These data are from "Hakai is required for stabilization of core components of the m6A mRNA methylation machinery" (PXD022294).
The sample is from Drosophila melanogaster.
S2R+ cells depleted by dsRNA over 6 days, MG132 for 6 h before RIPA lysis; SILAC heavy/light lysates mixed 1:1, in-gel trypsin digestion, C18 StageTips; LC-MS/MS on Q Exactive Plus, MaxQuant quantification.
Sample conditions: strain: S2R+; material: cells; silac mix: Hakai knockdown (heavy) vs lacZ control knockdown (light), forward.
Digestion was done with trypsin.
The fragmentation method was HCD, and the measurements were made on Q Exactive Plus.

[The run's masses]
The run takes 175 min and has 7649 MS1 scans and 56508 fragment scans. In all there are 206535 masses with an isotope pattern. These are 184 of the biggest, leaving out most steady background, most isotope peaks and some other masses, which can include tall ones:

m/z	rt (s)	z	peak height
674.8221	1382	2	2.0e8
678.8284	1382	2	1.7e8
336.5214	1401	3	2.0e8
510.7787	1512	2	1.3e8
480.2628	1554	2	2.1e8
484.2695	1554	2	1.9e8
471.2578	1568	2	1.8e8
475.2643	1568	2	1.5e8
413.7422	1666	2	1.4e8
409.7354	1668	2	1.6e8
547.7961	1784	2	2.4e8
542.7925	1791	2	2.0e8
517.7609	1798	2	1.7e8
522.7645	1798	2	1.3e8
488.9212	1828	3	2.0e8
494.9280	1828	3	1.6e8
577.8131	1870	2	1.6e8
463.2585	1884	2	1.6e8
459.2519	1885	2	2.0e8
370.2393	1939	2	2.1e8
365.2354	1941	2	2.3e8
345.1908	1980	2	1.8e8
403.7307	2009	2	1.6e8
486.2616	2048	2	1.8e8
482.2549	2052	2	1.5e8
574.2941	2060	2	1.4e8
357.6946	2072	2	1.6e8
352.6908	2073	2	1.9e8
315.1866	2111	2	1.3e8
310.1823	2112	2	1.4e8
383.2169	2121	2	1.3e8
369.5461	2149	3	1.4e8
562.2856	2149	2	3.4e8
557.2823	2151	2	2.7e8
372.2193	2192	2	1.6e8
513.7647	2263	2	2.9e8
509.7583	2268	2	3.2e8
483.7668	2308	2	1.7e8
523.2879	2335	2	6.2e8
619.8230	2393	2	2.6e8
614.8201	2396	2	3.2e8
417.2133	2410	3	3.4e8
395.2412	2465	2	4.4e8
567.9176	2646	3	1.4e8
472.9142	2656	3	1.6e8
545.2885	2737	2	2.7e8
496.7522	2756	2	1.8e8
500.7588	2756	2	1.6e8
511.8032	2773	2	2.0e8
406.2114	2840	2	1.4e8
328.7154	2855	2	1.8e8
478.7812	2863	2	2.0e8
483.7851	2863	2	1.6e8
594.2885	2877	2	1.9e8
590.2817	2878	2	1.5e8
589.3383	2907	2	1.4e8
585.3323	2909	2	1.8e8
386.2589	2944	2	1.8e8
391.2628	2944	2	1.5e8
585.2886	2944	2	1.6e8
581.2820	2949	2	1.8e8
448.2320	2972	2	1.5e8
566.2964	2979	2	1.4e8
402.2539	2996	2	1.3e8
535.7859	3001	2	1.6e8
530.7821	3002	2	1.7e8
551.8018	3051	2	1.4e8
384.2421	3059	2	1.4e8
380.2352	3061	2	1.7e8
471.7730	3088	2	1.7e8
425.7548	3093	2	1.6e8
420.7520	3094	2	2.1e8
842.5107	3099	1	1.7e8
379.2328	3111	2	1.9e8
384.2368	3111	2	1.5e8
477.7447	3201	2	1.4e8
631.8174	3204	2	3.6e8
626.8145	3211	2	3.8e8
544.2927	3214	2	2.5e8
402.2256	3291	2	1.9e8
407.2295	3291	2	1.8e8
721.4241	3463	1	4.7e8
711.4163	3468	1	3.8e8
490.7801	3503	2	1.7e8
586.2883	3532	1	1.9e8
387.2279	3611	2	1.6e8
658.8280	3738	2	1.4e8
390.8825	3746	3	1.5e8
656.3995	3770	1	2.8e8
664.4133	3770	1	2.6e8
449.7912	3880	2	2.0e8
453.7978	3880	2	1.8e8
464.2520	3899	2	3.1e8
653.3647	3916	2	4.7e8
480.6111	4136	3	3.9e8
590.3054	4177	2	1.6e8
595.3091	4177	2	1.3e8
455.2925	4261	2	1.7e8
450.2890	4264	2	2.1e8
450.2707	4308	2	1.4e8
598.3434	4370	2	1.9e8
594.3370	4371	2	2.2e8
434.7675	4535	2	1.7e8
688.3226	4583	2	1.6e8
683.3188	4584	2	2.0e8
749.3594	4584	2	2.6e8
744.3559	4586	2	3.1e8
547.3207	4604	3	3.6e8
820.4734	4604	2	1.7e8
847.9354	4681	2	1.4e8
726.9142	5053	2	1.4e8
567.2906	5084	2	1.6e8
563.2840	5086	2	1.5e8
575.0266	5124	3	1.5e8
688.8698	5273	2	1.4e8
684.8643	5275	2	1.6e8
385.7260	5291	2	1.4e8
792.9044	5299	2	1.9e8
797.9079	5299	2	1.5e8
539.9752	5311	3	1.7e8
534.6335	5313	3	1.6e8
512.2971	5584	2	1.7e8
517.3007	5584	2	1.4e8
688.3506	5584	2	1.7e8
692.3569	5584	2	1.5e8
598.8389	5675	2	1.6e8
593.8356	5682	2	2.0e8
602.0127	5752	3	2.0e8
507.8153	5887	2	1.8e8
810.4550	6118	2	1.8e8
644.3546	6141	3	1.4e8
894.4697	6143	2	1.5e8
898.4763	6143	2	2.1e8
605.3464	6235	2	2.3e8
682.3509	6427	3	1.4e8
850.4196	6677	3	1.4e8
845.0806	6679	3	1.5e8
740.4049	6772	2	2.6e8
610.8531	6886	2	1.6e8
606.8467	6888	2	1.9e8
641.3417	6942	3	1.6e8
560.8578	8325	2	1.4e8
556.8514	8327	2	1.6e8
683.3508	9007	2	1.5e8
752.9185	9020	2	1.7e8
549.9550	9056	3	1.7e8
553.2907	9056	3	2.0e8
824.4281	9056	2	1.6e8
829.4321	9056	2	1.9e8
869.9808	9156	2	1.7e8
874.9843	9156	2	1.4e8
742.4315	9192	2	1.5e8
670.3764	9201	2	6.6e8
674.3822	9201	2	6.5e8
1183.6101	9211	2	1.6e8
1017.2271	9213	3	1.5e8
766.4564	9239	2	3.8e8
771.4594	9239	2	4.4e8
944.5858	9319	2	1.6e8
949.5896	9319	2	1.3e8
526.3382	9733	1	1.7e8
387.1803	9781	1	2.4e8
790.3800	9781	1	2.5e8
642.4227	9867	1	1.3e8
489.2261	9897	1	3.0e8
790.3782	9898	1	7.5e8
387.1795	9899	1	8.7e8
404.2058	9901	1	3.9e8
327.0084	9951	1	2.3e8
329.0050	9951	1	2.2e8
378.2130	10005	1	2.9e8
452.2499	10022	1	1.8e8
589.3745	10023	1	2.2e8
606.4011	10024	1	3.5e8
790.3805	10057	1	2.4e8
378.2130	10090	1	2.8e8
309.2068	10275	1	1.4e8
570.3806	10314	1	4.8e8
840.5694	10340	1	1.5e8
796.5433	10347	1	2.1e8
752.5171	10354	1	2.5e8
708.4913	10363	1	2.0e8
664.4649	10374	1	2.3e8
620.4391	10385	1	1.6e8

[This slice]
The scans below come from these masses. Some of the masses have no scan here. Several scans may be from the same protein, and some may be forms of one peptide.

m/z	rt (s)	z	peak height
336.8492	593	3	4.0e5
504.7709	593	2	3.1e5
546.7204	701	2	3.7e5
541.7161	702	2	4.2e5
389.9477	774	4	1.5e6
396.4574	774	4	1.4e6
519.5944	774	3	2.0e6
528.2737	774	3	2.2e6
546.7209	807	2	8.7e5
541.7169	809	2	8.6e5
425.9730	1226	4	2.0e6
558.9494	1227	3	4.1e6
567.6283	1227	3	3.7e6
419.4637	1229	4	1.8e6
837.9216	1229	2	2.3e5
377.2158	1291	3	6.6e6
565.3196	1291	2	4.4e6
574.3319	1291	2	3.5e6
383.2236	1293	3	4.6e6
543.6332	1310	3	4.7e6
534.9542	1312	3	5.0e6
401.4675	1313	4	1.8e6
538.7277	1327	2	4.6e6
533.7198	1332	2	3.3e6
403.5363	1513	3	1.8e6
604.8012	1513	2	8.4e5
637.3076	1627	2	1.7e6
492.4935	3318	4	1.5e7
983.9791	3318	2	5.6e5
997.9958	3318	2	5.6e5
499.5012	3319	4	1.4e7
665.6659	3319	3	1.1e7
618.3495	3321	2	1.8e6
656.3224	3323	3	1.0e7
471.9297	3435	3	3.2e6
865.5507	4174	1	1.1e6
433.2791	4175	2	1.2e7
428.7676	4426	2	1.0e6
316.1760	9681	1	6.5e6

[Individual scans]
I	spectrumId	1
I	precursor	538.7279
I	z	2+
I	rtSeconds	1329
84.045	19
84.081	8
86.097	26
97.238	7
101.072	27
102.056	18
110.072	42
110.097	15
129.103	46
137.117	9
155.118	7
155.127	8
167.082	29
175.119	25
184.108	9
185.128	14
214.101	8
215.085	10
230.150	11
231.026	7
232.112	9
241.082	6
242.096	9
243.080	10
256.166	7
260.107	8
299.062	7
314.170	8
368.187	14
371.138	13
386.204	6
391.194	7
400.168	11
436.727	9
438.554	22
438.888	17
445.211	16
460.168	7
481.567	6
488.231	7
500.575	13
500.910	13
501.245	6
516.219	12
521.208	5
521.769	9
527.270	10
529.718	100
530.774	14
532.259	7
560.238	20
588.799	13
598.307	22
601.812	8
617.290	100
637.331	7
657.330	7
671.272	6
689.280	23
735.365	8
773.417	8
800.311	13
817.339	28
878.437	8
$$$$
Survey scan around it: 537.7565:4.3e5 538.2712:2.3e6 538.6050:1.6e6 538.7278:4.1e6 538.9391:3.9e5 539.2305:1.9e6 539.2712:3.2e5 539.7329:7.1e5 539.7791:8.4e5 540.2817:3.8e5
Fragment matches: imm E-H2O (84.045), a1 (101.072), imm E (102.056), y1 (185.128), a2 (232.112), b2-H2O (242.096), b2-NH3 (243.080), b2 (260.107), y2 (314.170), b3-NH3 (371.138), y6-H2O²⁺ (400.168), y3 (445.211), p-H2O²⁺ (529.718), y4 (560.238), y5-H2O (671.272), y5 (689.280), y6-NH3 (800.311), y6 (817.339)
Candidate: QMQEDMER(+10.01)
Reliability: 90%
Other possibilities: none in contention

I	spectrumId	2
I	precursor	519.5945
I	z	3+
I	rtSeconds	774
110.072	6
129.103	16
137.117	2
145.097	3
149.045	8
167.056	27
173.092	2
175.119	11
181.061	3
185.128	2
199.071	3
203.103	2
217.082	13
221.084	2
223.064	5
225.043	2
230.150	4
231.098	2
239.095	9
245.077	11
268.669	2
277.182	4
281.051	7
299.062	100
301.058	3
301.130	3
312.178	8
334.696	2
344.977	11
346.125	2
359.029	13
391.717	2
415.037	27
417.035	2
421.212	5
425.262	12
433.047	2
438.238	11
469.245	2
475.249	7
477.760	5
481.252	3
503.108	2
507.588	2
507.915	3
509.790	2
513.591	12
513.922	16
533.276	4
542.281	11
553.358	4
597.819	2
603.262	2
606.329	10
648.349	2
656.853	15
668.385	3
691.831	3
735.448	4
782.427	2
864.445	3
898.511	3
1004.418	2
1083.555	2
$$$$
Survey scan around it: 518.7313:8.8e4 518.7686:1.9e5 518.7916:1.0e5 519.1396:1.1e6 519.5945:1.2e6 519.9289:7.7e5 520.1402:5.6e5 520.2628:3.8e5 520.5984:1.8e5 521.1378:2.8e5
Fragment matches: imm H (110.072), y1 (175.119), a2 (217.082), b2 (245.077), y4-NH3²⁺ (268.669), y4²⁺ (277.182), y2 (312.178), y5²⁺ (334.696), b3 (346.125), y6²⁺ (391.717), y3 (425.262), y11³⁺ (438.238), y8-NH3²⁺ (469.245), y8²⁺ (477.760), y12³⁺ (481.252), p-H2O³⁺ (513.591), p-NH3³⁺ (513.922), y9-H2O²⁺ (533.276), y9²⁺ (542.281), y4 (553.358), y10-NH3²⁺ (597.819), b5 (603.262), y10²⁺ (606.329), y11²⁺ (656.853), y5 (668.385), b12²⁺ (691.831), y6 (782.427), b9 (1004.418), y9 (1083.555)
Candidate: DETKETANDKIHR
Reliability: 99%
Other possibilities: none in contention

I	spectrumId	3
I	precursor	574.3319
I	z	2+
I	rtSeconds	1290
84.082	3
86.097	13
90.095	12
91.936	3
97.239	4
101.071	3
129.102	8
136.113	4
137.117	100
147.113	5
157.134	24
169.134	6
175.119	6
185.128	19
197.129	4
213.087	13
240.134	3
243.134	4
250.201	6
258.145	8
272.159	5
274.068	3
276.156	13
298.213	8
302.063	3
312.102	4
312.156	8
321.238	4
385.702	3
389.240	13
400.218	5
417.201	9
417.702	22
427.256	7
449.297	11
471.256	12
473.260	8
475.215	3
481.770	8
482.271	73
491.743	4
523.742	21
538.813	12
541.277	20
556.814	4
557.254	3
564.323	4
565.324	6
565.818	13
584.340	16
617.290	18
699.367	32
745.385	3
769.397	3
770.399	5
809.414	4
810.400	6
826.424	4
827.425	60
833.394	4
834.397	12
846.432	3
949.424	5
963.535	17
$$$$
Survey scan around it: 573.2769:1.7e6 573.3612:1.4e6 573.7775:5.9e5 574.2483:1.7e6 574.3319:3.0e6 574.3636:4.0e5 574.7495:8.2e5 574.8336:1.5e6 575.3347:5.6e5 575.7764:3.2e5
Fragment matches: imm L/I (86.097), imm Q (101.071), a2 (157.134), b2 (185.128), internal LK(+8.01) (250.201), y2 (272.159), b3 (321.238), y3 (400.218), b4 (449.297), y4 (471.256), b9²⁺ (482.271), y9²⁺ (538.813), b5 (564.323), p-H2O²⁺ (565.324), p-NH3²⁺ (565.818), y5 (584.340), y6 (699.367), y7-H2O (809.414), y7-NH3 (810.400), y7 (827.425), b9 (963.535)
Candidate: ALK(+8.01)QDLAQSR(+10.01)
Reliability: 99%
Other possibilities: none in contention

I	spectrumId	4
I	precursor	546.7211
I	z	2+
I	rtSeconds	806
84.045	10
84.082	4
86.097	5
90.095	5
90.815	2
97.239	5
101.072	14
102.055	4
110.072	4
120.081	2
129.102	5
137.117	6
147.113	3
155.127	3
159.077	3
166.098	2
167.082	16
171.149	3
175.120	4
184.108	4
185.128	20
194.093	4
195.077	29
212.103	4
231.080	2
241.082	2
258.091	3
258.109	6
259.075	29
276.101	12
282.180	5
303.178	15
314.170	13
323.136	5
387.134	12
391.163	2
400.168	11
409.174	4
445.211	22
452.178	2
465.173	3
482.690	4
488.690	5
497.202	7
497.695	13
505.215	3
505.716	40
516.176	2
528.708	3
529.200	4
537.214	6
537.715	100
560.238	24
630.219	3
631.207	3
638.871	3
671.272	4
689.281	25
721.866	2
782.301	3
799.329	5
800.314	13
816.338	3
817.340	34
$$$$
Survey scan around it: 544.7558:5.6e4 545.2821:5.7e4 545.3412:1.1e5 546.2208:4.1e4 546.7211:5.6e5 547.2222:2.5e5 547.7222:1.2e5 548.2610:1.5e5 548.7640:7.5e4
Against scan 1, this peptide measures about 15.99 Da heavier. Shared peaks include that scan's y1, y2, y3, y4, y5 and y6. Shifted by that mass: that scan's b2 to 276.101.
Fragment matches: imm E-H2O (84.045), a1 (101.072), imm E (102.055), y1 (185.128), b2-CH4SO (212.103), b2-H2O (258.091), internal QE (258.109), b2-NH3 (259.075), b2 (276.101), y2 (314.170), b3-NH3 (387.134), y6-H2O²⁺ (400.168), y6²⁺ (409.174), y3 (445.211), y7²⁺ (482.690), b4-NH3 (516.176), p-H2O²⁺ (537.715), y4 (560.238), b5-H2O (630.219), b5-NH3 (631.207), y5-H2O (671.272), y5 (689.281), y6-H2O (799.329), y6-NH3 (800.314), y6 (817.340)
Candidate: QM(+15.99)QEDMER(+10.01)
Reliability: 99%
Other possibilities: none in contention

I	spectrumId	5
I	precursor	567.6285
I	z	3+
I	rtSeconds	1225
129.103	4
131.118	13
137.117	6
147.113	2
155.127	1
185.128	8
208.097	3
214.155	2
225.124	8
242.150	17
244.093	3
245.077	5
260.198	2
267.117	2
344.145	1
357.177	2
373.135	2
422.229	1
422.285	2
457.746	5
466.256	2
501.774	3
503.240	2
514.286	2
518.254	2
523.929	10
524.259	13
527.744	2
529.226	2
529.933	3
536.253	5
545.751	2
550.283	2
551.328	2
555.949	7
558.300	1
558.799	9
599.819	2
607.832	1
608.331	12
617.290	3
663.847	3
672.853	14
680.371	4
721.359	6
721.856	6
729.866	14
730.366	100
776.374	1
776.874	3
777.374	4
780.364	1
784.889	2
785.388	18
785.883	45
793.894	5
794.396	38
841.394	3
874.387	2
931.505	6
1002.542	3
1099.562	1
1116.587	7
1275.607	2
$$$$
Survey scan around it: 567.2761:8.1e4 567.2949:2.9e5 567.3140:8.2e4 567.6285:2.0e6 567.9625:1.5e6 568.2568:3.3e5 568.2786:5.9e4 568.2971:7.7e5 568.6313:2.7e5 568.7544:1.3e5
Fragment matches: y1 (185.128), a2 (214.155), b2-NH3 (225.124), b2 (242.150), internal QD (244.093), internal DE (245.077), internal DEV (344.145), b3 (357.177), internal QDE (373.135), y3 (422.285), y7-NH3²⁺ (457.746), y7²⁺ (466.256), y8²⁺ (501.774), y13³⁺ (529.933), y9-NH3²⁺ (550.283), y4 (551.328), y9²⁺ (558.799), y10-NH3²⁺ (599.819), y10²⁺ (608.331), y11-H2O²⁺ (663.847), y11²⁺ (672.853), y5 (680.371), y12-H2O²⁺ (721.359), y12-NH3²⁺ (721.856), y12²⁺ (730.366), y13-H2O²⁺ (785.388), y13-NH3²⁺ (785.883), y13²⁺ (794.396), y7 (931.505), y8 (1002.542), y9-NH3 (1099.562), y9 (1116.587)
Candidate: IQDEVNAK(+8.01)DEETK(+8.01)R(+10.01)
Reliability: 99%
Other possibilities: none in contention

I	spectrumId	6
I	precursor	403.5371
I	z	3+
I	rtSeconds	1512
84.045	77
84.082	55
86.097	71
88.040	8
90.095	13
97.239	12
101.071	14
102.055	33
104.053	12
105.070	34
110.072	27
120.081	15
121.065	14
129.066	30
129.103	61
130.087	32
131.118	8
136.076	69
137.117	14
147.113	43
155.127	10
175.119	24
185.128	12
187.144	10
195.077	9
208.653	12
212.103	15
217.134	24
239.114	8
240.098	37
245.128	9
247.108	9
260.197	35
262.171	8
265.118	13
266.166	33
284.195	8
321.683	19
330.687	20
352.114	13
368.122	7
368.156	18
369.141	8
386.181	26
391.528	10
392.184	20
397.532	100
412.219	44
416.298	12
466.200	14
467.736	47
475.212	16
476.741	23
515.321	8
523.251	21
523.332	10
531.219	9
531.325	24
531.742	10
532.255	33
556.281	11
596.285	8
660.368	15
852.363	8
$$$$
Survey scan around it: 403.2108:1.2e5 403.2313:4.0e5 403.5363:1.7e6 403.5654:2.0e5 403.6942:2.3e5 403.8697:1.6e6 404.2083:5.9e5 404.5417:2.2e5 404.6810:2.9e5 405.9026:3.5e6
Fragment matches: imm E-H2O (84.045), imm K-NH3 (84.082), imm L/I (86.097), imm D (88.040), a1 (101.071), imm E (102.055), y1-H2O (129.103), y1-NH3 (130.087), imm Y (136.076), y1 (147.113), y3²⁺ (208.653), b2-H2O (239.114), b2-NH3 (240.098), y2 (260.197), y4²⁺ (266.166), y5-H2O²⁺ (321.683), y5²⁺ (330.687), b3-H2O (368.156), b3-NH3 (369.141), p-H2O³⁺ (397.532), y6²⁺ (412.219), y3 (416.298), b7-H2O²⁺ (466.200), y7-H2O²⁺ (467.736), y7²⁺ (476.741), b4-H2O (531.219), y4 (531.325), b8²⁺ (531.742), y8-NH3²⁺ (532.255), y5 (660.368)
Candidate: QQEYEDRLK
Reliability: 99%
Other possibilities: none in contention

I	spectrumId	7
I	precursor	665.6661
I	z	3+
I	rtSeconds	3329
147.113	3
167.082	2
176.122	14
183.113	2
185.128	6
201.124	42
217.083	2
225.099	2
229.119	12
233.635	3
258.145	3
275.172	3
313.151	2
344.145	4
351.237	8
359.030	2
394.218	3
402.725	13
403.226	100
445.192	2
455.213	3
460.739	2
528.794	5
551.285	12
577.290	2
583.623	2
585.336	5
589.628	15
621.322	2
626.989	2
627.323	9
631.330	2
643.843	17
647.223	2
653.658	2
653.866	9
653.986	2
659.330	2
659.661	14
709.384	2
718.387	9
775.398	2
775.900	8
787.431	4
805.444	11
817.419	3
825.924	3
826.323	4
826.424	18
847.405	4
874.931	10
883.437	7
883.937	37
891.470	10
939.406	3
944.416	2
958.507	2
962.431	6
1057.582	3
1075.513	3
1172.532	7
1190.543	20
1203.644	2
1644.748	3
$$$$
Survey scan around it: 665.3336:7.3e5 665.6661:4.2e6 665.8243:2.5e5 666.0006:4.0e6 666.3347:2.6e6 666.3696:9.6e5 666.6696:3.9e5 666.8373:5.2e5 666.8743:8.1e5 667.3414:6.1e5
Fragment matches: y2²⁺ (176.122), y1 (185.128), a2 (201.124), internal DT (217.083), b2 (229.119), y3²⁺ (233.635), b3 (344.145), y2 (351.237), y6-H2O²⁺ (394.218), y6²⁺ (403.226), b4 (445.192), internal DPIE (455.213), y7²⁺ (460.739), y8²⁺ (528.794), y13³⁺ (551.285), y4-H2O (577.290), y9²⁺ (585.336), y14³⁺ (589.628), internal PIEDR(+10.01) (621.322), y15³⁺ (627.323), y10²⁺ (653.866), p-H2O³⁺ (659.661), y11-H2O²⁺ (709.384), y11²⁺ (718.387), y12²⁺ (775.900), y6-H2O (787.431), y6 (805.444), y13-H2O²⁺ (817.419), b7 (826.323), y13²⁺ (826.424), y14-H2O²⁺ (874.931), y14²⁺ (883.937), b8 (939.406), b9 (1075.513), b10-H2O (1172.532), b10 (1190.543), b14 (1644.748)
Candidate: DLDTDEHIK(+8.01)DPIEDR(+10.01)R(+10.01)
Reliability: 99%
Other possibilities: none in contention

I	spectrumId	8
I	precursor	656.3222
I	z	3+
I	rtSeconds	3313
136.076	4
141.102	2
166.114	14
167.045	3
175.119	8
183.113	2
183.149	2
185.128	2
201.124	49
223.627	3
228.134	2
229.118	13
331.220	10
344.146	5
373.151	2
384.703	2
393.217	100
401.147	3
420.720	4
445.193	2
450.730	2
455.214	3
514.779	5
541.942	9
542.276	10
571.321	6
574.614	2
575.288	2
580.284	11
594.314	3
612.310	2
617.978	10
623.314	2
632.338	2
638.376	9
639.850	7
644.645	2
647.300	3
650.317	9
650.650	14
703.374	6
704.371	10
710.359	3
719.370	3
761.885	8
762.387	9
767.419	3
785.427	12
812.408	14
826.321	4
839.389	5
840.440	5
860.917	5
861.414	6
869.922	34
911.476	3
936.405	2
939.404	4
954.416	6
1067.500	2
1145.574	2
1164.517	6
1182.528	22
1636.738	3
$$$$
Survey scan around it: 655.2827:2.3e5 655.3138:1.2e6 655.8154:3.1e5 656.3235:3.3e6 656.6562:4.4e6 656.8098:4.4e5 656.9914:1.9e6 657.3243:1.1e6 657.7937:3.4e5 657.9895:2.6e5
Compared with scan 7, this peptide measures about 28.03 Da lighter. Recurring here: that scan's b2, b3, b4, b7 and b8. Moved by the same mass, divided by the ion's charge: that scan's y8²⁺ to 514.779, y9²⁺ to 571.321, y10²⁺ to 639.850, y11²⁺ to 704.371, y12²⁺ to 761.885.
Fragment matches: y2²⁺ (166.114), y1 (175.119), a2 (201.124), y3²⁺ (223.627), b2 (229.118), y2 (331.220), b3 (344.146), y6-NH3²⁺ (384.703), y6²⁺ (393.217), b4 (445.193), y7²⁺ (450.730), internal DPIE (455.214), y8²⁺ (514.779), y13³⁺ (541.942), y13³⁺+i (542.276), y9²⁺ (571.321), y4 (575.288), y14³⁺ (580.284), y15³⁺ (617.978), y10²⁺ (639.850), p-H2O³⁺ (650.317), p-NH3³⁺ (650.650), y11²⁺ (704.371), y12²⁺ (761.885), y12²⁺+i (762.387), y6-H2O (767.419), y6 (785.427), y13²⁺ (812.408), b7 (826.321), y14-H2O²⁺ (860.917), y14-NH3²⁺ (861.414), y14²⁺ (869.922), b8 (939.404), b9 (1067.500), b10-H2O (1164.517), b10 (1182.528), b14 (1636.738)
Candidate: DLDTDEHIKDPIEDRR
Reliability: 99%
Other possibilities: none in contention

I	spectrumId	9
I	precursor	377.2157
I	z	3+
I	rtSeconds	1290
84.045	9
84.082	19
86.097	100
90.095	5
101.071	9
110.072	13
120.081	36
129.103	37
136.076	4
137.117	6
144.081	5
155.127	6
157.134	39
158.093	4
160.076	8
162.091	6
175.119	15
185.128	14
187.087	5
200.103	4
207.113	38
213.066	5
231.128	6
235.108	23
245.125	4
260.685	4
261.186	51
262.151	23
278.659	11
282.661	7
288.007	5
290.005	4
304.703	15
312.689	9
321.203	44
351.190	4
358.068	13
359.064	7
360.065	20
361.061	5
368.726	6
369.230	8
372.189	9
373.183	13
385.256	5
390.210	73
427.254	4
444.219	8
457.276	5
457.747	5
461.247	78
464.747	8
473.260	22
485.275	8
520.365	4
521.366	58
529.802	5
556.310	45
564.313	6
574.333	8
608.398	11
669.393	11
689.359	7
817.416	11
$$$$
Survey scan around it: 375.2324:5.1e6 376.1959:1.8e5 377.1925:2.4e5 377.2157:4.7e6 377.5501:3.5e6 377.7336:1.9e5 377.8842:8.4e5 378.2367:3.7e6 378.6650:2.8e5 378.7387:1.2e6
Fragment matches: imm Q-NH3 (84.045), imm K-NH3 (84.082), imm L/I (86.097), imm Q (101.071), a2 (157.134), y1-NH3 (158.093), y1 (175.119), b2 (185.128), internal AQ (200.103), y4²⁺ (231.128), y2-NH3 (245.125), y2 (262.151), b5²⁺ (278.659), internal KQD (372.189), y3-NH3 (373.183), y3 (390.210), y4-NH3 (444.219), y4 (461.247), y8-NH3²⁺ (464.747), y8²⁺ (473.260), internal LKQD (485.275), y9²⁺ (529.802), b5 (556.310), y5 (574.333), b6 (669.393), y6 (689.359), y7 (817.416)
Candidate: ALKQDLAQSR
Reliability: 99%
Other possibilities: none in contention

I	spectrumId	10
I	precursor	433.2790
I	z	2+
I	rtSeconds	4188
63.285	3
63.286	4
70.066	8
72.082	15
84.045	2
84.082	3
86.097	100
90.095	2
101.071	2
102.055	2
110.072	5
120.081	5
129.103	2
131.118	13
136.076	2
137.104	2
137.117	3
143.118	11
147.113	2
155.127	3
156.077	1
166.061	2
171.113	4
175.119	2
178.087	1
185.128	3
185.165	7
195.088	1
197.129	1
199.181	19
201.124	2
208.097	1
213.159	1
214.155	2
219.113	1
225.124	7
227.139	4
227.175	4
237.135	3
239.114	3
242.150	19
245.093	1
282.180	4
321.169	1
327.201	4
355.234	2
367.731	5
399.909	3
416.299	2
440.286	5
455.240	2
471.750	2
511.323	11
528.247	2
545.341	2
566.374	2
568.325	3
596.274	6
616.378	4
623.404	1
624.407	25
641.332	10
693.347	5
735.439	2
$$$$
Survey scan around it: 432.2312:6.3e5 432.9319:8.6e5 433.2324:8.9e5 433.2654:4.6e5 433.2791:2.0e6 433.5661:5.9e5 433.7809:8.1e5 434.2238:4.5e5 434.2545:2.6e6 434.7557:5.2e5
Fragment matches: imm Q-NH3 (84.045), imm L/I (86.097), imm Q (101.071), y1 (185.128), a2 (214.155), b2-NH3 (225.124), b2 (242.150), y3 (327.201), b3 (355.234), y4 (440.286), y5 (511.323), y6 (624.407), y7-NH3 (735.439)
Candidate: LQLALAAR(+10.01)
Reliability: 99%
Other possibilities: none in contention

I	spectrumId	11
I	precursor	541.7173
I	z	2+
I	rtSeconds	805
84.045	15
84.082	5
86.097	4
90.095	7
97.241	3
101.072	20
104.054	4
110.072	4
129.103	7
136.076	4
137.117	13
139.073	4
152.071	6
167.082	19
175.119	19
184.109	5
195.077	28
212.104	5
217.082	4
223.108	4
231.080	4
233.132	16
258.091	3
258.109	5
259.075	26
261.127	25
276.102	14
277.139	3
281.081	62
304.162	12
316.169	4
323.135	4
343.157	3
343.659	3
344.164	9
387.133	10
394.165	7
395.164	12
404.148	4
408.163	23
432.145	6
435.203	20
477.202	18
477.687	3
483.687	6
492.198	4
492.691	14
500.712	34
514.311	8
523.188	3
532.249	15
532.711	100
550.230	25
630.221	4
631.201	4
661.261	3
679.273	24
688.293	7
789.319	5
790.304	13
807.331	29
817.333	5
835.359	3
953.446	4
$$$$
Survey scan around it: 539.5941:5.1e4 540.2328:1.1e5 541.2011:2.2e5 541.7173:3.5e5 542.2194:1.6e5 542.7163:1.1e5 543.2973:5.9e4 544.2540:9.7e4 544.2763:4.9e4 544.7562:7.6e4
Relative to scan 4, this peptide measures about 10.01 Da lighter. Recurring here: that scan's b2. Shifted by that mass: that scan's y1 to 175.119, y2 to 304.162, y3 to 435.203, y4 to 550.230, y5 to 679.273.
Fragment matches: imm E-H2O (84.045), a1 (101.072), imm M (104.054), y1 (175.119), b2-CH4SO (212.104), b2-H2O (258.091), internal QE (258.109), b2-NH3 (259.075), b2 (276.102), y2 (304.162), b3-NH3 (387.133), y6-H2O²⁺ (395.164), y3 (435.203), y7²⁺ (477.687), p-H2O²⁺ (532.711), y4 (550.230), b5-H2O (630.221), b5-NH3 (631.201), y5-H2O (661.261), y5 (679.273), y6-H2O (789.319), y6-NH3 (790.304), y6 (807.331)
Candidate: QM(+15.99)QEDMER
Reliability: 99%
Other possibilities: none in contention

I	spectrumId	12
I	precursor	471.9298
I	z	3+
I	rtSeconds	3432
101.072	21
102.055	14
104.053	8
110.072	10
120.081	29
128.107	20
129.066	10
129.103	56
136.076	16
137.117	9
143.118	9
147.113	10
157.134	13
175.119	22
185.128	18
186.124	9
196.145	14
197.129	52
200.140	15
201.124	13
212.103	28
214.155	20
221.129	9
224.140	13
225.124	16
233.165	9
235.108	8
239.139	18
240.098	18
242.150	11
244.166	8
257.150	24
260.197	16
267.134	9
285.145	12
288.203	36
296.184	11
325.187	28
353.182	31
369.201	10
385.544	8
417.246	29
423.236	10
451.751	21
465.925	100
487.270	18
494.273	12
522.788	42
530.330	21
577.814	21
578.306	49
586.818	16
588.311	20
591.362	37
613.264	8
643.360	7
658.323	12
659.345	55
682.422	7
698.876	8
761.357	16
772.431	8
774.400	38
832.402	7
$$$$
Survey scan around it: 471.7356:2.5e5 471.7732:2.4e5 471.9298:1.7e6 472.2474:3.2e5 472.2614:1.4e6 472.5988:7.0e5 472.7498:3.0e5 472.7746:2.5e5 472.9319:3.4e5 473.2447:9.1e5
Fragment matches: a1 (101.072), imm E (102.055), y1 (175.119), internal AK (200.140), a2 (214.155), b2-H2O (224.140), b2-NH3 (225.124), b2 (242.150), y2 (288.203), b3-NH3 (353.182), b7-H2O²⁺ (369.201), y3 (417.246), b4-H2O (423.236), y7²⁺ (451.751), p-H2O³⁺ (465.925), y8²⁺ (487.270), b5-H2O (494.273), y9²⁺ (522.788), y4 (530.330), y10-H2O²⁺ (577.814), y10-NH3²⁺ (578.306), y10²⁺ (586.818), y11²⁺ (643.360), y6 (774.400)
Candidate: QLQAAKDELELR
Reliability: 99%
Other possibilities: none in contention

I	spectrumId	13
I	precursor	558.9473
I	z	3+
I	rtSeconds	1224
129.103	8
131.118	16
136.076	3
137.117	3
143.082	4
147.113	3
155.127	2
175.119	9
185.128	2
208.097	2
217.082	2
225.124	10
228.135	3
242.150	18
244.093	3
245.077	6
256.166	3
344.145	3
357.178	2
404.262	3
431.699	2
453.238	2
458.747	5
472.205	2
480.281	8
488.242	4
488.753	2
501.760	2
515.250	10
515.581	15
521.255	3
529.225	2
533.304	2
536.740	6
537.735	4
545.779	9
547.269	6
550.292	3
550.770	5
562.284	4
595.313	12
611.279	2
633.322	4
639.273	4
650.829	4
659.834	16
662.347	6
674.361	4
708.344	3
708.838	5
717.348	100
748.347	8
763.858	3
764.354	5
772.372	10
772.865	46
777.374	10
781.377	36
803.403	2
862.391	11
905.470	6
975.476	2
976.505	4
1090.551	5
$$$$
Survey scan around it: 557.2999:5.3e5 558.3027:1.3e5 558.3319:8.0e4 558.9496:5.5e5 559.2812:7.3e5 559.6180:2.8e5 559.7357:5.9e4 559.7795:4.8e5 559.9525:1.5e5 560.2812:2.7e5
Relative to scan 5, this peptide measures about 26.04 Da lighter. Recurring here: scan 5's b2 and b3. Moved by the same mass, divided by the ion's charge: scan 5's y7 to 905.470, y7²⁺ to 453.238, y8 to 976.505, y8²⁺ to 488.753, y9 to 1090.551.
Fragment matches: y1 (175.119), internal DE-CO (217.082), b2-NH3 (225.124), b2 (242.150), internal QD (244.093), internal DE (245.077), internal DEV (344.145), b3 (357.178), y3 (404.262), y7²⁺ (453.238), internal QDEV (472.205), y8²⁺ (488.753), y13³⁺ (521.255), y4 (533.304), y9²⁺ (545.779), y10²⁺ (595.313), y11-H2O²⁺ (650.829), y11²⁺ (659.834), y5 (662.347), y12-H2O²⁺ (708.344), y12-NH3²⁺ (708.838), y12²⁺ (717.348), y13-H2O²⁺ (772.372), y13-NH3²⁺ (772.865), y6 (777.374), y13²⁺ (781.377), y7 (905.470), y8 (976.505), y9 (1090.551)
Candidate: IQDEVNAKDEETKR
Reliability: 99%
Other possibilities: none in contention

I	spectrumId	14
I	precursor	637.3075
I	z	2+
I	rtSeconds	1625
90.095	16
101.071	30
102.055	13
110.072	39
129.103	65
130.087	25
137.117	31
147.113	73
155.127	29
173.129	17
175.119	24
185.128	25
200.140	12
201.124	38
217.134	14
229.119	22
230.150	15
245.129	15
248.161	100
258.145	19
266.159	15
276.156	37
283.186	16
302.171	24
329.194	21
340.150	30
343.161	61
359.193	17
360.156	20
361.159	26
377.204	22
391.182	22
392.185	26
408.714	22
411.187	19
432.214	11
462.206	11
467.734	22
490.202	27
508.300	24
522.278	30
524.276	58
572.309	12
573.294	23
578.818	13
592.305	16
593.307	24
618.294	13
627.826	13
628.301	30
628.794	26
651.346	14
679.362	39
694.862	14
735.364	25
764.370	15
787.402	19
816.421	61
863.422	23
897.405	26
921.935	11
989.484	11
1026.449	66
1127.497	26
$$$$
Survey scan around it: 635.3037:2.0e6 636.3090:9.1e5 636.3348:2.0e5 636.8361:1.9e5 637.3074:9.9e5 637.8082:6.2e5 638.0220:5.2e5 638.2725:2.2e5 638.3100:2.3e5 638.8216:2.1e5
Fragment matches: imm Q (101.071), imm E (102.055), y1-H2O (129.103), y1-NH3 (130.087), y1 (147.113), y2-H2O (230.150), y2 (248.161), b3 (340.150), y3-H2O (359.193), y3 (377.204), b4 (411.187), y7²⁺ (432.214), y8²⁺ (467.734), y9²⁺ (524.276), p-H2O²⁺ (628.301), p-NH3²⁺ (628.794), y6 (735.364), b7-H2O (764.370), y7 (863.422), b8 (897.405), b9 (1026.449), b10 (1127.497)
Candidate: (-17.03)-QDLAQSRDETK
Reliability: 99%
Other possibilities: none in contention

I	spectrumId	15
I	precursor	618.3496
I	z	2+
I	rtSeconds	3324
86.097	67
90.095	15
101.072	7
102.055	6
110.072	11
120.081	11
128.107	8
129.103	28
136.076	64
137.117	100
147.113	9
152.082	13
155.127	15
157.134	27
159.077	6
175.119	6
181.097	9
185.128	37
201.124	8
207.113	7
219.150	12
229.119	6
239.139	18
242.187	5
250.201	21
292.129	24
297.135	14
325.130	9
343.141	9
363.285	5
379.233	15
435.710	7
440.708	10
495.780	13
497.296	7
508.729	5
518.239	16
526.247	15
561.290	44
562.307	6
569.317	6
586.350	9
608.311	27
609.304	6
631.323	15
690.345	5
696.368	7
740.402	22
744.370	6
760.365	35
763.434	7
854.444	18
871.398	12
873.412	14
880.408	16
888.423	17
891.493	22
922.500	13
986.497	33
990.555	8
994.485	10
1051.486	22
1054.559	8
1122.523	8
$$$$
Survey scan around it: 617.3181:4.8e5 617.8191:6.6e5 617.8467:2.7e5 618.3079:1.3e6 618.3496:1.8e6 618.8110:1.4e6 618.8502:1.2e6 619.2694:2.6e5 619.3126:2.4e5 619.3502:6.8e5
Fragment matches: imm L/I (86.097), imm E (102.055), y1-H2O (137.117), y1 (155.127), b2 (250.201), b3 (363.285), p-CH4SO²⁺ (586.350), y6 (744.370), y7 (873.412), y8-CH4SO (922.500), y8 (986.497)
Candidate: LK(+8.01)LEEEIM(+15.99)AK(+8.01)
Reliability: 60%
Other possibilities: none in contention

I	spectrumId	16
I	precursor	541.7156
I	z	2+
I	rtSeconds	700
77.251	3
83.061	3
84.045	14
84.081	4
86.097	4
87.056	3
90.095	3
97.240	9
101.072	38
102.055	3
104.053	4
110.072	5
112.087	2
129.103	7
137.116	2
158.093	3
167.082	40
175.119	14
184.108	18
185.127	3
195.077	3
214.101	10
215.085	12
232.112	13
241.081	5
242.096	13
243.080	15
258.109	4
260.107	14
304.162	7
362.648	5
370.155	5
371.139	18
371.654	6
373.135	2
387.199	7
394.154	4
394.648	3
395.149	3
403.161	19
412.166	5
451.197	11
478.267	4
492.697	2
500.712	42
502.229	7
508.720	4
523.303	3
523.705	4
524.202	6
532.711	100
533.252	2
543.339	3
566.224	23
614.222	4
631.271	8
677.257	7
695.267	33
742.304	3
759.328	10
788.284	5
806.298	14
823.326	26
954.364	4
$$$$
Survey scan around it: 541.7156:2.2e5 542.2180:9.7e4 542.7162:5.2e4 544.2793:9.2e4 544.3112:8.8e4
Against scan 1, this peptide measures about 5.98 Da heavier. Shared peaks include scan 1's b2. Moved by the same mass: scan 1's y3 to 451.197, y4 to 566.224, y5 to 695.267, y6 to 823.326.
Fragment matches: imm E-H2O (84.045), a1 (101.072), imm E (102.055), imm M (104.053), imm R-NH3 (112.087), y1-NH3 (158.093), y1 (175.119), a2 (232.112), b2-H2O (242.096), b2-NH3 (243.080), internal QE (258.109), b2 (260.107), y2 (304.162), b3-H2O (370.155), b3-NH3 (371.139), internal QED (373.135), y3-CH4SO (387.199), y6-H2O²⁺ (403.161), y6²⁺ (412.166), y3 (451.197), y4-CH4SO (502.229), p-H2O²⁺ (532.711), y4 (566.224), b5-H2O (614.222), y5-CH4SO (631.271), y5-H2O (677.257), y5 (695.267), y6-CH4SO (759.328), y6-NH3 (806.298), y6 (823.326), y7 (954.364)
Candidate: QMQEDM(+15.99)ER
Reliability: 99%
Other possibilities: none in contention

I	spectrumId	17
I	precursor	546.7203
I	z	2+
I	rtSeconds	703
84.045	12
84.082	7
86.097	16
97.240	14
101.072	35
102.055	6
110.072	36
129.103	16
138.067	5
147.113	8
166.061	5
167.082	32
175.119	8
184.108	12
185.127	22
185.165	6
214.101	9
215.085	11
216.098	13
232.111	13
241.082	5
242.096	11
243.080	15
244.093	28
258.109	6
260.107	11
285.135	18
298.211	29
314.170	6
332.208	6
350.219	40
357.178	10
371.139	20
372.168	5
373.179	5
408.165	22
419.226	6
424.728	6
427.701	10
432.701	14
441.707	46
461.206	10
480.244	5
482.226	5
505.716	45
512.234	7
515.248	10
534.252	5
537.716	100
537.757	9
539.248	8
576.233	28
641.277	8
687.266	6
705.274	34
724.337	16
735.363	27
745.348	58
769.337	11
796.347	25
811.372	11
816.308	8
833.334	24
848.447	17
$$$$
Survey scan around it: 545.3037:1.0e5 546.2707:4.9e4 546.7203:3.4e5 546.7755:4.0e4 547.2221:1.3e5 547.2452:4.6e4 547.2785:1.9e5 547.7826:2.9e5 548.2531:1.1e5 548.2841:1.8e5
Compared with scan 16, the neutral mass is about 10.01 Da heavier. Shared peaks include that scan's b2. Moved by the same mass: scan 16's y1 to 185.127, y2 to 314.170, y3 to 461.206, y4 to 576.233, y5 to 705.274.
Fragment matches: imm E-H2O (84.045), a1 (101.072), imm E (102.055), y1 (185.127), a2 (232.111), b2-H2O (242.096), b2-NH3 (243.080), b2 (260.107), y2 (314.170), b3-NH3 (371.139), y6-H2O²⁺ (408.165), y3 (461.206), y4-CH4SO (512.234), p-H2O²⁺ (537.716), y4 (576.233), y5-CH4SO (641.277), y5-H2O (687.266), y5 (705.274), y6-CH4SO (769.337), y6-NH3 (816.308), y6 (833.334)
Candidate: QMQEDM(+15.99)ER(+10.01)
Reliability: 99%
Other possibilities: none in contention

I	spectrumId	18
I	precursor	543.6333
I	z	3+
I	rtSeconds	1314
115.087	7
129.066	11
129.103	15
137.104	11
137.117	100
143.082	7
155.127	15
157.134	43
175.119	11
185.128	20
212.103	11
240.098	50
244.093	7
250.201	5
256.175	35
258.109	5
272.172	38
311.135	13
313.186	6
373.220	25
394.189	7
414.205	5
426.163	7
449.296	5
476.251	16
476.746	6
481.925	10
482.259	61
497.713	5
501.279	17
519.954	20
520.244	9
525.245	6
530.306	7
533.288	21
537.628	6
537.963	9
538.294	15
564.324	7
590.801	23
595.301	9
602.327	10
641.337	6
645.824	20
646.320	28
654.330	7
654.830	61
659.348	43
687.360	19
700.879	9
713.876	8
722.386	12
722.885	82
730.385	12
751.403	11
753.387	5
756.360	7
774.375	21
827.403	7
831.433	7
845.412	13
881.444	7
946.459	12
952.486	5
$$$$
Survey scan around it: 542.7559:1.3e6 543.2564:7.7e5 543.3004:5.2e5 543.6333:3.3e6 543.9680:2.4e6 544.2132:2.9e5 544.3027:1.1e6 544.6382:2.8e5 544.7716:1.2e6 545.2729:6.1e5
Compared with scan 3, this peptide measures about 481.23 Da heavier. Shared peaks include scan 3's b2, b4 and b5. Moved by the same mass: scan 3's y2 to 753.387 (y6 here), y3 to 881.444 (y7 here), y4 to 952.486 (y8 here).
Fragment matches: y1-H2O (137.117), y1 (155.127), a2 (157.134), b2 (185.128), y2 (256.175), internal LAQ (313.186), b4 (449.296), y8²⁺ (476.746), y12³⁺ (482.259), y13³⁺ (519.954), y9²⁺ (533.288), p-H2O³⁺ (537.628), p-H2O³⁺+i (537.963), p-H2O³⁺+2i (538.294), b5 (564.324), y10²⁺ (590.801), y11-H2O²⁺ (645.824), y11-NH3²⁺ (646.320), y11²⁺ (654.830), b12²⁺ (687.360), y12-H2O²⁺ (713.876), y12²⁺ (722.885), y6 (753.387), y7 (881.444), y8 (952.486)
Candidate: ALK(+8.01)QDLAQSR(+10.01)DETK(+8.01)
Reliability: 99%
Other possibilities: none in contention

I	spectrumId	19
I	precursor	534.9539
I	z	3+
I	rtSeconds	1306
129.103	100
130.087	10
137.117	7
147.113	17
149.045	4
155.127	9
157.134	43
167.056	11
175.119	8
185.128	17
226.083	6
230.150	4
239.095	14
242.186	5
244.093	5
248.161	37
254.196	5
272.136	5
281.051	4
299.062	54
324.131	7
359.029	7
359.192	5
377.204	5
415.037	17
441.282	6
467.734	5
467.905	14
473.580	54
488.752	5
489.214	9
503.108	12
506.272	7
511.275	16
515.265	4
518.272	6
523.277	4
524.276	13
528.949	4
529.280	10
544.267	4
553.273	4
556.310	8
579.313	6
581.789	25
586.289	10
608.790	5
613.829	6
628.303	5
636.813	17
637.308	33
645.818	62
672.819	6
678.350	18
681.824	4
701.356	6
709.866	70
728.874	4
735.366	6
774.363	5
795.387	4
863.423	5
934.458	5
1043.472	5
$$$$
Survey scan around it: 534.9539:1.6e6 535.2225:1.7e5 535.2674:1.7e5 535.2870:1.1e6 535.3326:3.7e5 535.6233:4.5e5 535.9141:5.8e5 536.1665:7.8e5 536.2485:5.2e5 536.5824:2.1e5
Against scan 9, the neutral mass is about 473.21 Da heavier. The peaks in common include that scan's b2 and b5. Shifted by that mass, divided by the ion's charge: that scan's y2 to 735.366 (y6 here), y3 to 863.423 (y7 here), y4 to 934.458 (y8 here), y4²⁺ to 467.734 (y8²⁺ here), y8²⁺ to 709.866 (y12²⁺ here).
Fragment matches: y1-H2O (129.103), y1-NH3 (130.087), y1 (147.113), a2 (157.134), b2 (185.128), y2-H2O (230.150), internal LK (242.186), internal QD (244.093), y2 (248.161), internal RD (272.136), y3-H2O (359.192), y3 (377.204), b4 (441.282), y8²⁺ (467.734), y12³⁺ (473.580), y13³⁺ (511.275), y9²⁺ (524.276), p-H2O³⁺ (528.949), p-NH3³⁺ (529.280), b5 (556.310), y10²⁺ (581.789), b11²⁺ (613.829), y11-H2O²⁺ (636.813), y11-NH3²⁺ (637.308), y11²⁺ (645.818), b12²⁺ (678.350), y12-NH3²⁺ (701.356), y12²⁺ (709.866), b13²⁺ (728.874), y6 (735.366), y7 (863.423), y8 (934.458)
Candidate: ALKQDLAQSRDETK
Reliability: 99%
Other possibilities: none in contention

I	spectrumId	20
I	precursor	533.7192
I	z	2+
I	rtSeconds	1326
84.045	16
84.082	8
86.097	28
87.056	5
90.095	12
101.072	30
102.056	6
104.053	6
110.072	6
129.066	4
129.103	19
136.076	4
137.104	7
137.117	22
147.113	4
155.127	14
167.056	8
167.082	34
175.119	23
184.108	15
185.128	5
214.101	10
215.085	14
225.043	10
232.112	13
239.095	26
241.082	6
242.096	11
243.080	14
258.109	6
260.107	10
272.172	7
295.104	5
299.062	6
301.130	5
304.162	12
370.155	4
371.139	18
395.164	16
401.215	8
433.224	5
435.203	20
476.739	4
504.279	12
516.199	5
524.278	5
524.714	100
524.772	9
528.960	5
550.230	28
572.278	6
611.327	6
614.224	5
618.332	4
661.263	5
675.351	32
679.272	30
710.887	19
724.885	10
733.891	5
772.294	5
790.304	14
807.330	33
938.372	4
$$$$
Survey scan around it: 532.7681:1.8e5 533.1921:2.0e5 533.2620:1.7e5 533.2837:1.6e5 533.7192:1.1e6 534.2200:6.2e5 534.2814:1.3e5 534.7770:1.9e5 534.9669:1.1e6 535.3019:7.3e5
Relative to scan 1, the neutral mass is about 10.02 Da lighter. The peaks in common include scan 1's b2. Shifted by that mass: scan 1's y3 to 435.203, y4 to 550.230, y5 to 679.272, y6 to 807.330.
Fragment matches: imm E-H2O (84.045), a1 (101.072), imm E (102.056), imm M (104.053), y1 (175.119), a2 (232.112), b2-H2O (242.096), b2-NH3 (243.080), internal QE (258.109), b2 (260.107), y2 (304.162), b3-H2O (370.155), b3-NH3 (371.139), y6-H2O²⁺ (395.164), y3 (435.203), p-H2O²⁺ (524.714), y4 (550.230), b5-H2O (614.224), y5-H2O (661.263), y5 (679.272), y6-NH3 (790.304), y6 (807.330), y7 (938.372)
Candidate: QMQEDMER
Reliability: 99%
Other possibilities: none in contention

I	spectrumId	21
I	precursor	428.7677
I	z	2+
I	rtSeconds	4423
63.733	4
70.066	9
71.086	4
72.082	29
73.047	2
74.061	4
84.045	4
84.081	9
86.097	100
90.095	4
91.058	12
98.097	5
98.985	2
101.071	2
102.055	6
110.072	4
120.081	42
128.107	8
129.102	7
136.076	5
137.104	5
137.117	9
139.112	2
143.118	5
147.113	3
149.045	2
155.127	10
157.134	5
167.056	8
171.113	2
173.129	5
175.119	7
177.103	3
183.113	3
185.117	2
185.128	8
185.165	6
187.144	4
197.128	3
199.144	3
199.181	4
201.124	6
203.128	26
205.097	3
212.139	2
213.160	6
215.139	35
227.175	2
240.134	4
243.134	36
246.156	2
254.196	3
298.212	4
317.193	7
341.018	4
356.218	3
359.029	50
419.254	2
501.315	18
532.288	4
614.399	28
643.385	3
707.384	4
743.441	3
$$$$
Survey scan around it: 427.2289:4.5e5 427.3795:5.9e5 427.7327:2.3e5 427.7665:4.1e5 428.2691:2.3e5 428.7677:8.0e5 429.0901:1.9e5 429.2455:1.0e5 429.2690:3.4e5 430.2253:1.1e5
Fragment matches: imm L/I (86.097), y1 (175.119), a2 (215.139), b2 (243.134), y2 (246.156), internal LAL (298.212), y3 (317.193), b3 (356.218), y5 (501.315), y6 (614.399), y7 (743.441)
Candidate: LQ(+0.98)LALAAR
Reliability: 99%
Other possibilities: none in contention

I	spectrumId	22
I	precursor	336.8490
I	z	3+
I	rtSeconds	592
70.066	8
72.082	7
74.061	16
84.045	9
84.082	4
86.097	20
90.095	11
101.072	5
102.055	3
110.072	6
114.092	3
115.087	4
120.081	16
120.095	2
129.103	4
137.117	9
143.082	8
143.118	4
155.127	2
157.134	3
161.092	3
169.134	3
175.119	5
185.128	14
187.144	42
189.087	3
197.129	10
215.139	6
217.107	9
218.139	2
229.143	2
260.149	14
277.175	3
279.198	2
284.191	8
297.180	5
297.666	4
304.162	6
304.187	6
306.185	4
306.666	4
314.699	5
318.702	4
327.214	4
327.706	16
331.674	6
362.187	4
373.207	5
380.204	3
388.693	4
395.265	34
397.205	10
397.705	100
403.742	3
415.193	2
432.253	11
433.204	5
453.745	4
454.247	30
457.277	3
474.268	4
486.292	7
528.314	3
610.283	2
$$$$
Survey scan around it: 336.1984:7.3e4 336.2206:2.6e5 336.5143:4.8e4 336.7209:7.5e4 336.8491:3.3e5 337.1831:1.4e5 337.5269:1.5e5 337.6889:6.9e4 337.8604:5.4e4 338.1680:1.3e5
Fragment matches: a1 (74.061), imm E-H2O (84.045), imm L/I (86.097), imm E (102.055), y1 (185.128), a2 (187.144), b2-H2O (197.129), b2 (215.139), y4²⁺ (297.666), y5²⁺ (362.187), b4-H2O (397.205), y6²⁺ (397.705), y7²⁺ (454.247)
Candidate: TLAER(+10.01)NER(+10.01)
Reliability: 95%
Other possibilities: none in contention

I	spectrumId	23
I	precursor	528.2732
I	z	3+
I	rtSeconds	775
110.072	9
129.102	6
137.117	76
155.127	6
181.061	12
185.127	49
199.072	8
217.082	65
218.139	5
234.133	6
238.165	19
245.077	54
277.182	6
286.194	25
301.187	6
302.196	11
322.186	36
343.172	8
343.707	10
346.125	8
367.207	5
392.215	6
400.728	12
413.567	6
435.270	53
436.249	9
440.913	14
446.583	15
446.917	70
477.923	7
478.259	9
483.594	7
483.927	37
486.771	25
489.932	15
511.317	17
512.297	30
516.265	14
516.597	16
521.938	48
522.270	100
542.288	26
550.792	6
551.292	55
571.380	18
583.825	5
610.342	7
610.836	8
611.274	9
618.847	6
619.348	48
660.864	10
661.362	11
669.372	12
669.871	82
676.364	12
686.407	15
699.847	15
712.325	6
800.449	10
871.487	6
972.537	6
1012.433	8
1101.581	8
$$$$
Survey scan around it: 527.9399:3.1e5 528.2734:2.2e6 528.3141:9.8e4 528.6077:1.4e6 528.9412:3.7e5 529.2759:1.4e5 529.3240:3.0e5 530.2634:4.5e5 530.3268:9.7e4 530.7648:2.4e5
Against scan 2, the neutral mass is about 26.04 Da heavier. Recurring here: scan 2's b2 and b3. Moved by the same mass, divided by the ion's charge: scan 2's y10²⁺ to 619.348, y11²⁺ to 669.871, y11³⁺ to 446.917, y12³⁺ to 489.932.
Fragment matches: imm H (110.072), y1 (185.127), a2 (217.082), y3²⁺ (218.139), internal TK(+8.01) (238.165), b2 (245.077), y4²⁺ (286.194), y2 (322.186), y5²⁺ (343.707), b3 (346.125), internal ETK(+8.01) (367.207), y6-NH3²⁺ (392.215), y6²⁺ (400.728), y3 (435.270), y7²⁺ (436.249), y11³⁺ (446.917), y8-NH3²⁺ (478.259), y8²⁺ (486.771), y12³⁺ (489.932), p-H2O³⁺ (522.270), y9-H2O²⁺ (542.288), y9²⁺ (551.292), y4 (571.380), y10-H2O²⁺ (610.342), y10-NH3²⁺ (610.836), b5 (611.274), y10²⁺ (619.348), y11-H2O²⁺ (660.864), y11-NH3²⁺ (661.362), y11²⁺ (669.871), y5 (686.407), b12²⁺ (699.847), b6 (712.325), y6 (800.449), y7 (871.487), y8 (972.537), b9 (1012.433), y9 (1101.581)
Candidate: DETK(+8.01)ETANDK(+8.01)IHR(+10.01)
Reliability: 99%
Other possibilities: none in contention

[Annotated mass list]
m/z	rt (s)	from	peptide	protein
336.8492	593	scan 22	TLAER(+10.01)NER(+10.01)	Moe
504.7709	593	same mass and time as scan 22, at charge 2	TLAER(+10.01)NER(+10.01)	Moe
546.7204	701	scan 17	QMQEDM(+15.99)ER(+10.01)	Moe
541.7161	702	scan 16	QMQEDM(+15.99)ER	Moe
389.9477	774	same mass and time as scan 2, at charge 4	DETKETANDKIHR	Moe
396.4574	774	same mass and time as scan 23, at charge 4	DETK(+8.01)ETANDK(+8.01)IHR(+10.01)	Moe
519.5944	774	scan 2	DETKETANDKIHR	Moe
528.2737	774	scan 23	DETK(+8.01)ETANDK(+8.01)IHR(+10.01)	Moe
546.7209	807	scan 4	QM(+15.99)QEDMER(+10.01)	Moe
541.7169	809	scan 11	QM(+15.99)QEDMER	Moe
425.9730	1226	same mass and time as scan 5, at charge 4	IQDEVNAK(+8.01)DEETK(+8.01)R(+10.01)	Moe
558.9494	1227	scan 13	IQDEVNAKDEETKR	Moe
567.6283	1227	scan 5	IQDEVNAK(+8.01)DEETK(+8.01)R(+10.01)	Moe
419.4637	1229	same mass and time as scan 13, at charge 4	IQDEVNAKDEETKR	Moe
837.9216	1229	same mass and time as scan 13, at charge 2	IQDEVNAKDEETKR	Moe
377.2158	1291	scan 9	ALKQDLAQSR	Moe
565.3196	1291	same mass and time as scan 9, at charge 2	ALKQDLAQSR	Moe
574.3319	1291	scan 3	ALK(+8.01)QDLAQSR(+10.01)	Moe
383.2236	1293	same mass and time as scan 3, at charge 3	ALK(+8.01)QDLAQSR(+10.01)	Moe
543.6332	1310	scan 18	ALK(+8.01)QDLAQSR(+10.01)DETK(+8.01)	Moe
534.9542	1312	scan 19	ALKQDLAQSRDETK	Moe
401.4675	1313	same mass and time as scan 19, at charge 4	ALKQDLAQSRDETK	Moe
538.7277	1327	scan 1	QMQEDMER(+10.01)	Moe
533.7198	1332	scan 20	QMQEDMER	Moe
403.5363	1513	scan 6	QQEYEDRLK	Moe
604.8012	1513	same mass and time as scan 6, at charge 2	QQEYEDRLK	Moe
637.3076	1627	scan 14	(-17.03)-QDLAQSRDETK	Moe
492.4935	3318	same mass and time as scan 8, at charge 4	DLDTDEHIKDPIEDRR	Moe
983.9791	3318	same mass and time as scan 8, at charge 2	DLDTDEHIKDPIEDRR	Moe
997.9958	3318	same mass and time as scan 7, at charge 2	DLDTDEHIK(+8.01)DPIEDR(+10.01)R(+10.01)	Moe
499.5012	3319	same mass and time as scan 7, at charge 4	DLDTDEHIK(+8.01)DPIEDR(+10.01)R(+10.01)	Moe
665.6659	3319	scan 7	DLDTDEHIK(+8.01)DPIEDR(+10.01)R(+10.01)	Moe
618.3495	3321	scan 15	LK(+8.01)LEEEIM(+15.99)AK(+8.01) (uncertain)	Moe, if the peptide is right
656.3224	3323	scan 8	DLDTDEHIKDPIEDRR	Moe
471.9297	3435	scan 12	QLQAAKDELELR	Moe
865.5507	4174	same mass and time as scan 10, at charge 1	LQLALAAR(+10.01)	Moe
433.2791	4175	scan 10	LQLALAAR(+10.01)	Moe
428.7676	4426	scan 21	LQ(+0.98)LALAAR	Moe
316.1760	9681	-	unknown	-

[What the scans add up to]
- Scans 1, 2, 3, 4, 5, 6, 7, 8, 9, 10, 11, 12, 13, 14, 16, 17, 18, 19, 20, 21, 22 and 23: 11 peptides of Moesin/ezrin/radixin homolog 1 (Moe, P46150). These scans cover residues 324-331, 338-354, 375-386, 425-438, 495-518 and 525-547 of its 578 residues. Scan 15 may belong here too.